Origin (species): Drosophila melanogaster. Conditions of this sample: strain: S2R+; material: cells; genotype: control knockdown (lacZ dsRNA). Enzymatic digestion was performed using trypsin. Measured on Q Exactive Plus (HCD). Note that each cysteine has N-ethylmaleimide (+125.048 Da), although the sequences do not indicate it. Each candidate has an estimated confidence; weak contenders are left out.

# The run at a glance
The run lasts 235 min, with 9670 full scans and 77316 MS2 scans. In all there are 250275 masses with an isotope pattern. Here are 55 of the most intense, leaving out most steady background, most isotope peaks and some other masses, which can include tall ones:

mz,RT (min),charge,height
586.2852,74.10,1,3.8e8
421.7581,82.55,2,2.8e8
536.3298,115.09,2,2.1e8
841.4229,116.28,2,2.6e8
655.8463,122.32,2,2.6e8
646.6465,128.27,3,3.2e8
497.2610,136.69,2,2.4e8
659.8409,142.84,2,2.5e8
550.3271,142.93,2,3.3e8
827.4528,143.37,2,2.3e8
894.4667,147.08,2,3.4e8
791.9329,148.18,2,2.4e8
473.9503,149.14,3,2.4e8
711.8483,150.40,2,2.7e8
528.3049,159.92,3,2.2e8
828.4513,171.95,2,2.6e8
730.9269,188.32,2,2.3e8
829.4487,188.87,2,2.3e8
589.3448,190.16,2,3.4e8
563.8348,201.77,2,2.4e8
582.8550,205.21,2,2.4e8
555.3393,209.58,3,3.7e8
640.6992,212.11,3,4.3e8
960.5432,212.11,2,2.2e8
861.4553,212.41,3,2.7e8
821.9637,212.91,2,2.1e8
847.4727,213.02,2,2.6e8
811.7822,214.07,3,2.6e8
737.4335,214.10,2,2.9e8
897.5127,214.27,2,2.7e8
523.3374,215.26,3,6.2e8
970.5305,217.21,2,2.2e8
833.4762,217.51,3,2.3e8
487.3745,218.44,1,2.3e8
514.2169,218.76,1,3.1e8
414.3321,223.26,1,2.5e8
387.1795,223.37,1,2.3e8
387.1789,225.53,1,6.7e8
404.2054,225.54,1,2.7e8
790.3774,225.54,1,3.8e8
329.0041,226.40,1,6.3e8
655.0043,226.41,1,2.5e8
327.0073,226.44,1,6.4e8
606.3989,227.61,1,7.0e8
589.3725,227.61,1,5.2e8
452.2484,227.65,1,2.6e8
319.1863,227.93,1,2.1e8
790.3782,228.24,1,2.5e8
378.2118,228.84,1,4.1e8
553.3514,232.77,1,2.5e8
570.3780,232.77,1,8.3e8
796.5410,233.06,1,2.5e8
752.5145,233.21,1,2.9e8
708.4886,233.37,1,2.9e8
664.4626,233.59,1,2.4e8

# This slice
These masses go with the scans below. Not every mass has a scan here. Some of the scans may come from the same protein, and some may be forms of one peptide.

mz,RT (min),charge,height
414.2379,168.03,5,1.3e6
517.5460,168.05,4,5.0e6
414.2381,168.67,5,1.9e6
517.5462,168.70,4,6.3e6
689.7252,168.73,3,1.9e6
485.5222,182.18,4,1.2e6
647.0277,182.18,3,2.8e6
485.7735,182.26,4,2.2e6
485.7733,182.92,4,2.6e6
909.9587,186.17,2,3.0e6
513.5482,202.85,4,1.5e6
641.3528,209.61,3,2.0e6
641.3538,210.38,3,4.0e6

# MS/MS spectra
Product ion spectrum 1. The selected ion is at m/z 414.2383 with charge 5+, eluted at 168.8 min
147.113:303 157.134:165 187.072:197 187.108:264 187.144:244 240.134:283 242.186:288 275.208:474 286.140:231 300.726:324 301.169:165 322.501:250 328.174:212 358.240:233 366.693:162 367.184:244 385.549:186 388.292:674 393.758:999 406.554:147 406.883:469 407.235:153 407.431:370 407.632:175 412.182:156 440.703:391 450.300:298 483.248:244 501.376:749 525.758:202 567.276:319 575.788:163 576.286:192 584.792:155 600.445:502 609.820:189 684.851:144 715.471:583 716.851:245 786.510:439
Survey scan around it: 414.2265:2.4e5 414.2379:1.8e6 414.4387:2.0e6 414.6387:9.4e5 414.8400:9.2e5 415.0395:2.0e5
Leading candidate: QKDGALHM[+15.9949]IGTLADVLLKK, 0.90
Protein: GH01576p (msk, Q86NK4)
Ions assigned: 147.113 (y1) | 187.072 (int AD) | 240.134 (b2-17) | 242.186 (int LK) | 275.208 (y2) | 286.140 (int ADV) | 300.726 (y5^2+) | 358.240 (y6^2+) | 366.693 (b7-18^2+) | 367.184 (b7-17^2+) | 388.292 (y3) | 393.758 (y7^2+) | 412.182 (b4-17) | 440.703 (b8-17^2+) | 450.300 (y8^2+) | 501.376 (y4) | 525.758 (b10-17^2+) | 575.788 (b11-18^2+) | 576.286 (b11-18^2+ isotope) | 584.792 (b11^2+) | 600.445 (y5) | 715.471 (y6) | 786.510 (y7)

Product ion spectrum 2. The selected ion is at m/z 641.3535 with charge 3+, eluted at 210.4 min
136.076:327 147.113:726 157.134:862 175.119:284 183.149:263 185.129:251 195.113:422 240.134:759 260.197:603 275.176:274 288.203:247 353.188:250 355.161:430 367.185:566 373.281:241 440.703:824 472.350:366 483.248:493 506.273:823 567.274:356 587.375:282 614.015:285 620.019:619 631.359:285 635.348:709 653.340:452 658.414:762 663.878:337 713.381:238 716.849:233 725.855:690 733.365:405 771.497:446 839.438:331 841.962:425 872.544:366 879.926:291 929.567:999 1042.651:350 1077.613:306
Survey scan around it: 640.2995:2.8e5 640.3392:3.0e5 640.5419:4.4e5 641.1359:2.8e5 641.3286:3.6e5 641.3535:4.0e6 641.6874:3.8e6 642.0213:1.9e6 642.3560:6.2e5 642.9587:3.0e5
Leading candidate: [-17.0265]-QKDGALHM[+15.9949]IGTLADVLLK, 0.99
Protein: GH01576p (msk, Q86NK4)
Ions assigned: 147.113 (y1) | 157.134 (int AL-28) | 185.129 (int AL) | 240.134 (b2) | 260.197 (y2) | 355.161 (b3) | 367.185 (b7^2+) | 373.281 (y3) | 440.703 (b8^2+) | 472.350 (y4) | 567.274 (b11-18^2+) | 587.375 (y5) | 620.019 (precursor-64^3+) | 635.348 (precursor-18^3+) | 658.414 (y6) | 663.878 (y12^2+) | 716.849 (b14-18^2+) | 725.855 (b14^2+) | 733.365 (b7) | 771.497 (y7) | 841.962 (y16^2+) | 872.544 (y8) | 929.567 (y9) | 1042.651 (y10)

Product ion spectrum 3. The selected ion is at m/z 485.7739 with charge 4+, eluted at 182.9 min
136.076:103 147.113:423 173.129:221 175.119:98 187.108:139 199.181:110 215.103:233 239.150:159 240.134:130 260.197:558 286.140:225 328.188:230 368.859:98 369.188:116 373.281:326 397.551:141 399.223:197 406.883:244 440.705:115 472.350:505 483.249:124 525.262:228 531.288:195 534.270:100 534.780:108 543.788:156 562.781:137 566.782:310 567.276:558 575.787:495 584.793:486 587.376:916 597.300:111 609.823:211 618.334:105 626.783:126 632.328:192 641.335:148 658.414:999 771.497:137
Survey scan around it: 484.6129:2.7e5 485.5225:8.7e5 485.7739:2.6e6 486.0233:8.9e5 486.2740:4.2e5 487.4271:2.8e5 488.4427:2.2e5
Leading candidate: QKDGALHM[+15.9949]IGTLADVLLK as its M+1 isotope, 0.90
Protein: GH01576p (msk, Q86NK4)
Ions assigned: 147.113 (y1) | 187.108 (int DV-28) | 215.103 (int DV) | 239.150 (b2-18) | 240.134 (b2-17) | 260.197 (y2) | 286.140 (int ADV) | 328.188 (int DVL) | 373.281 (y3) | 399.223 (int LADV) | 440.705 (b8-17^2+) | 472.350 (y4) | 525.262 (b10-18^2+) | 534.270 (b10^2+) | 575.787 (b11-18^2+) | 584.793 (b11^2+) | 587.376 (y5) | 632.328 (b12-18^2+) | 641.335 (b12^2+) | 658.414 (y6) | 771.497 (y7)

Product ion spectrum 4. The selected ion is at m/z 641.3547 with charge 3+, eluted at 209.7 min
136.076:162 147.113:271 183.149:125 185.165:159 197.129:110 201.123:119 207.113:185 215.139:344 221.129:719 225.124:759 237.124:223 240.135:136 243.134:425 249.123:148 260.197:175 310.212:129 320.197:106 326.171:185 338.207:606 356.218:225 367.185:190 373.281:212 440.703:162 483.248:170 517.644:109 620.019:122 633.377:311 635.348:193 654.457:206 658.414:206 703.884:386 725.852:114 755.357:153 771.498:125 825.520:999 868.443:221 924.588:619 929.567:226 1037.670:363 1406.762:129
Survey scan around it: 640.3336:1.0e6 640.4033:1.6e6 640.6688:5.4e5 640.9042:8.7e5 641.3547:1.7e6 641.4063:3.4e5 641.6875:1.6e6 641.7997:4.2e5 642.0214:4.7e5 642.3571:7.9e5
The same precursor as scan 2. Recurring here: scan 2's b8^2+, b14^2+, y1, y2, y3, y6, y7 and y9.
Leading candidate: [-17.0265]-QKDGALHM[+15.9949]IGTLADVLLK, 0.99
Protein: GH01576p (msk, Q86NK4)
Ions assigned: 147.113 (y1) | 240.135 (b2) | 260.197 (y2) | 367.185 (b7^2+) | 373.281 (y3) | 440.703 (b8^2+) | 620.019 (precursor-64^3+) | 635.348 (precursor-18^3+) | 658.414 (y6) | 725.852 (b14^2+) | 771.498 (y7) | 929.567 (y9)

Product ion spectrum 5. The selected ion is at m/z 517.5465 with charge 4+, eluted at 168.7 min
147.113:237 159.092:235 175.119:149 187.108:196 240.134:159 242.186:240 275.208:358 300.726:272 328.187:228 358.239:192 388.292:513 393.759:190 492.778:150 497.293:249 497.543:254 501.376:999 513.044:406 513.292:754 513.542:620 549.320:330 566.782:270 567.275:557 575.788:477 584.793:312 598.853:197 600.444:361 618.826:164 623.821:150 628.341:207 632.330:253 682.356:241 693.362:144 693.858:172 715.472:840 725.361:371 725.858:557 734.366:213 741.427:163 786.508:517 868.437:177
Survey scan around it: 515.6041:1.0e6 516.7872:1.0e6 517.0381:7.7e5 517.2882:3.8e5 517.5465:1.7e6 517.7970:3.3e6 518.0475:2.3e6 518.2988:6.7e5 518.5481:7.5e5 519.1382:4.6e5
Same neutral mass as scan 1, in a different charge state and at about the same time. The peaks in common include that scan's y3, y4, y5, y5^2+, y6, y6^2+, y7 and y7^2+.
Leading candidate: QKDGALHM[+15.9949]IGTLADVLLKK, 0.90
Protein: GH01576p (msk, Q86NK4)
Ions assigned: 147.113 (y1) | 240.134 (b2-17) | 242.186 (int LK) | 275.208 (y2) | 300.726 (y5^2+) | 328.187 (int DVL) | 358.239 (y6^2+) | 388.292 (y3) | 393.759 (y7^2+) | 501.376 (y4) | 513.044 (precursor-18^4+) | 513.292 (precursor-17^4+) | 513.542 (precursor-17^4+ isotope) | 575.788 (b11-18^2+) | 584.793 (b11^2+) | 600.444 (y5) | 632.330 (b12-18^2+) | 715.472 (y6) | 725.361 (b14-18^2+) | 725.858 (b14-17^2+) | 734.366 (b14^2+) | 786.508 (y7)

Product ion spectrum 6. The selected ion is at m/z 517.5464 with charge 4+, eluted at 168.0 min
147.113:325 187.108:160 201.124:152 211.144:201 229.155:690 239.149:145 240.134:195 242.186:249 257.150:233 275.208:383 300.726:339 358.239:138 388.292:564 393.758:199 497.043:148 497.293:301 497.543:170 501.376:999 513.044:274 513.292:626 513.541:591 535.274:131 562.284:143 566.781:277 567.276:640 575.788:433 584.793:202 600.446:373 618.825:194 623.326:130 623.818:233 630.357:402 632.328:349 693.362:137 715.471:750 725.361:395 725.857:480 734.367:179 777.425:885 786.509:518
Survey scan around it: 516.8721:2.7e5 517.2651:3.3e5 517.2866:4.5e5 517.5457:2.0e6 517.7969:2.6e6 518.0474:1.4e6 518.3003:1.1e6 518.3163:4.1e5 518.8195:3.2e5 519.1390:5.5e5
The same precursor as scan 5. The peaks in common include scan 5's y3, y4, y5, y5^2+, y6, y6^2+, y7 and y7^2+.
Leading candidate: QKDGALHM[+15.9949]IGTLADVLLKK, 0.90
Protein: GH01576p (msk, Q86NK4)
Ions assigned: 147.113 (y1) | 239.149 (b2-18) | 240.134 (b2-17) | 242.186 (int LK) | 275.208 (y2) | 300.726 (y5^2+) | 358.239 (y6^2+) | 388.292 (y3) | 393.758 (y7^2+) | 501.376 (y4) | 513.044 (precursor-18^4+) | 513.292 (precursor-17^4+) | 513.541 (precursor-17^4+ isotope) | 575.788 (b11-18^2+) | 584.793 (b11^2+) | 600.446 (y5) | 632.328 (b12-18^2+) | 715.471 (y6) | 725.361 (b14-18^2+) | 725.857 (b14-17^2+) | 734.367 (b14^2+) | 786.509 (y7)

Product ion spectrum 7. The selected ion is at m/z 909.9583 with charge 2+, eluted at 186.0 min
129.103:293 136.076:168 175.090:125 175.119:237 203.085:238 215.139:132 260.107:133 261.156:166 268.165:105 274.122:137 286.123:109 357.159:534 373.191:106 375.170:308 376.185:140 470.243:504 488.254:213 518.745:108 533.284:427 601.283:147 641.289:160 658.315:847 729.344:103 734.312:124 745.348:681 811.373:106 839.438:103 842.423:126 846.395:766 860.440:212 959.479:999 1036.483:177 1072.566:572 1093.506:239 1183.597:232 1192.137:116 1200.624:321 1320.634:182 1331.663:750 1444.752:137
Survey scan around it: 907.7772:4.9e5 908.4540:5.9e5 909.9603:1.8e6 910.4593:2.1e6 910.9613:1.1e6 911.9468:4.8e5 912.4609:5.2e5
Leading candidate: AMATIMQIITSPNADNK, 0.99
Protein: GH01576p (msk, Q86NK4)
Ions assigned: 129.103 (y1-18) | 175.090 (a2) | 203.085 (b2) | 215.139 (int TI) | 260.107 (int MQ) | 261.156 (y2) | 274.122 (b3) | 357.159 (b4-18) | 373.191 (int IMQ) | 375.170 (b4) | 376.185 (y3) | 470.243 (b5-18) | 488.254 (b5) | 601.283 (b6-18) | 641.289 (y6-17) | 658.315 (y6) | 729.344 (b7-18) | 745.348 (y7) | 842.423 (b8-18) | 846.395 (y8) | 860.440 (b8) | 959.479 (y9) | 1072.566 (y10) | 1183.597 (y11-17) | 1200.624 (y11) | 1331.663 (y12) | 1444.752 (y13)

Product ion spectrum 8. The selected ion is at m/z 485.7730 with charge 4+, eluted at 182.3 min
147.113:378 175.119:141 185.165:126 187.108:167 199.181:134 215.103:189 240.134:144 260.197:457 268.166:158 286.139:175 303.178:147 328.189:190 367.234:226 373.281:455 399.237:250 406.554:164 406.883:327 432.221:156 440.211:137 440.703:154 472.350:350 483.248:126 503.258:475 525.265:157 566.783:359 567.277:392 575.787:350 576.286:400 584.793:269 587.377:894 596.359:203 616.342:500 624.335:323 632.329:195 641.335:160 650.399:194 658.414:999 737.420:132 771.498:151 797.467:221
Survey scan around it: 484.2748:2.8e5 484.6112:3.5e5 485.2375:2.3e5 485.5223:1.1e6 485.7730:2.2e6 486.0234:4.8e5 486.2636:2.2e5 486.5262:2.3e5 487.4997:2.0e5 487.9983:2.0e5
Leading candidate: QKDGALHM[+15.9949]IGTLADVLLK as its M+1 isotope, 0.90
Protein: GH01576p (msk, Q86NK4)
Ions assigned: 147.113 (y1) | 187.108 (int DV-28) | 215.103 (int DV) | 240.134 (b2-17) | 260.197 (y2) | 286.139 (int ADV) | 328.189 (int DVL) | 373.281 (y3) | 440.211 (b8-18^2+) | 440.703 (b8-17^2+) | 472.350 (y4) | 525.265 (b10-18^2+) | 575.787 (b11-18^2+) | 576.286 (b11-18^2+ isotope) | 584.793 (b11^2+) | 587.377 (y5) | 632.329 (b12-18^2+) | 641.335 (b12^2+) | 658.414 (y6) | 771.498 (y7)

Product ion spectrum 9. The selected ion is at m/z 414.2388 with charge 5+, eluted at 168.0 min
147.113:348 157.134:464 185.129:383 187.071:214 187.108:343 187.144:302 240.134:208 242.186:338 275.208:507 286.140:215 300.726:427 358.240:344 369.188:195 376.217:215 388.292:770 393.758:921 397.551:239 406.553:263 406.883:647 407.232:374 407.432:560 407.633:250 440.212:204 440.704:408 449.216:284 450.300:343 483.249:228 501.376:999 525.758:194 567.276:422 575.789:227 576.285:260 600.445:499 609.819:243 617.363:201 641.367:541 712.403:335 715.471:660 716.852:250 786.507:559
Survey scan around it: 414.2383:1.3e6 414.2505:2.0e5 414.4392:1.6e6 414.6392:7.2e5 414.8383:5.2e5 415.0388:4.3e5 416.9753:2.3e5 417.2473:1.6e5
The same neutral mass as scan 5, in a different charge state. Recurring here: scan 5's y3, y4, y5, y5^2+, y6, y6^2+, y7 and y7^2+.
Leading candidate: QKDGALHM[+15.9949]IGTLADVLLKK, 0.99
Protein: GH01576p (msk, Q86NK4)
Ions assigned: 147.113 (y1) | 157.134 (int AL-28) | 185.129 (int AL) | 187.071 (int AD) | 240.134 (b2-17) | 242.186 (int LK) | 275.208 (y2) | 286.140 (int ADV) | 300.726 (y5^2+) | 358.240 (y6^2+) | 388.292 (y3) | 393.758 (y7^2+) | 440.212 (b8-18^2+) | 440.704 (b8-17^2+) | 449.216 (b8^2+) | 450.300 (y8^2+) | 501.376 (y4) | 525.758 (b10-17^2+) | 575.789 (b11-18^2+) | 576.285 (b11-17^2+) | 600.445 (y5) | 715.471 (y6) | 786.507 (y7)

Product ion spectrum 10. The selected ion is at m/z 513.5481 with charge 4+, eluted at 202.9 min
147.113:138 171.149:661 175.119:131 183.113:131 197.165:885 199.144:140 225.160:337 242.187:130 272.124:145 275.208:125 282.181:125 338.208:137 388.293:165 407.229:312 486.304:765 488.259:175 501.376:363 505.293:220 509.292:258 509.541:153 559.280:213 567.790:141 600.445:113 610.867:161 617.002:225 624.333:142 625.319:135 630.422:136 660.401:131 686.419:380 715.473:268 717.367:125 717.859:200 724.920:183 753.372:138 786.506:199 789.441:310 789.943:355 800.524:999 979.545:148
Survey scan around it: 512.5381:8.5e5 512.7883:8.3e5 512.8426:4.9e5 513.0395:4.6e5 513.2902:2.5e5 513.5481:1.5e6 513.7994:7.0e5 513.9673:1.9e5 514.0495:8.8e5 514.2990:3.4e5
Relative to scan 1, this peptide measures about 15.99 Da lighter. Recurring here: scan 1's y1, y2, y3, y4, y5, y6 and y7.
Leading candidate: QKDGALHMIGTLADVLLKK, 0.90
Protein: GH01576p (msk, Q86NK4)
Ions assigned: 147.113 (y1) | 275.208 (y2) | 388.293 (y3) | 501.376 (y4) | 509.292 (precursor-17^4+) | 509.541 (precursor-17^4+ isotope) | 567.790 (b11-18^2+) | 600.445 (y5) | 624.333 (b12-18^2+) | 715.473 (y6) | 717.367 (b14-18^2+) | 717.859 (b14-17^2+) | 786.506 (y7)

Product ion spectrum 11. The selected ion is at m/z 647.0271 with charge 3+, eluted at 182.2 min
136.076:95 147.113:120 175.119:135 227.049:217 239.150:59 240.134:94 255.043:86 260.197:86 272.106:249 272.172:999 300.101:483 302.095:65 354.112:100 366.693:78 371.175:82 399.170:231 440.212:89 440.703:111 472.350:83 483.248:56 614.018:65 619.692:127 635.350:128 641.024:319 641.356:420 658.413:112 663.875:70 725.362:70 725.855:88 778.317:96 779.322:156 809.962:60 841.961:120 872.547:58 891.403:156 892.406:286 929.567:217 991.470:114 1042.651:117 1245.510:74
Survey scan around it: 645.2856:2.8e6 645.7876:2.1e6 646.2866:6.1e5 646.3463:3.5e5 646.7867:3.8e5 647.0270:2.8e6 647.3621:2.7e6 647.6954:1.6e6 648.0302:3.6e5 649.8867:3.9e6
Relative to scan 4, this peptide measures about 17.02 Da heavier. The peaks in common include scan 4's y1, y2, y6 and y9.
Leading candidate: QKDGALHM[+15.9949]IGTLADVLLK, 0.99
Protein: GH01576p (msk, Q86NK4)
Ions assigned: 147.113 (y1) | 239.150 (b2-18) | 240.134 (b2-17) | 260.197 (y2) | 366.693 (b7-18^2+) | 440.212 (b8-18^2+) | 440.703 (b8-17^2+) | 472.350 (y4) | 641.024 (precursor-18^3+) | 641.356 (precursor-17^3+) | 658.413 (y6) | 663.875 (y12^2+) | 725.362 (b14-18^2+) | 725.855 (b14-17^2+) | 809.962 (y16-64^2+) | 841.961 (y16^2+) | 872.547 (y8) | 929.567 (y9) | 1042.651 (y10)

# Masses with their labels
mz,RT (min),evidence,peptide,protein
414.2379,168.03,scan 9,QKDGALHM[+15.9949]IGTLADVLLKK,msk
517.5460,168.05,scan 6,QKDGALHM[+15.9949]IGTLADVLLKK,msk
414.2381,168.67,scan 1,QKDGALHM[+15.9949]IGTLADVLLKK,msk
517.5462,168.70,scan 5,QKDGALHM[+15.9949]IGTLADVLLKK,msk
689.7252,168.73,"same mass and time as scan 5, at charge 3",QKDGALHM[+15.9949]IGTLADVLLKK,msk
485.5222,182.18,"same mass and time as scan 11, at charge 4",QKDGALHM[+15.9949]IGTLADVLLK,msk
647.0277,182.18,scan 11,QKDGALHM[+15.9949]IGTLADVLLK,msk
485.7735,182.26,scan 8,QKDGALHM[+15.9949]IGTLADVLLK as its M+1 isotope,msk
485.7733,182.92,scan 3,QKDGALHM[+15.9949]IGTLADVLLK as its M+1 isotope,msk
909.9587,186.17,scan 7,AMATIMQIITSPNADNK,msk
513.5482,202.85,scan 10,QKDGALHMIGTLADVLLKK,msk
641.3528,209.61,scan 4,[-17.0265]-QKDGALHM[+15.9949]IGTLADVLLK,msk
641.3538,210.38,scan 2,[-17.0265]-QKDGALHM[+15.9949]IGTLADVLLK,msk

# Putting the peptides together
- Scans 1, 2, 3, 4, 5, 6, 7, 8, 9, 10 and 11: 3 peptides of GH01576p (msk, Q86NK4). These scans cover residues 413-448 of its 1049 residues.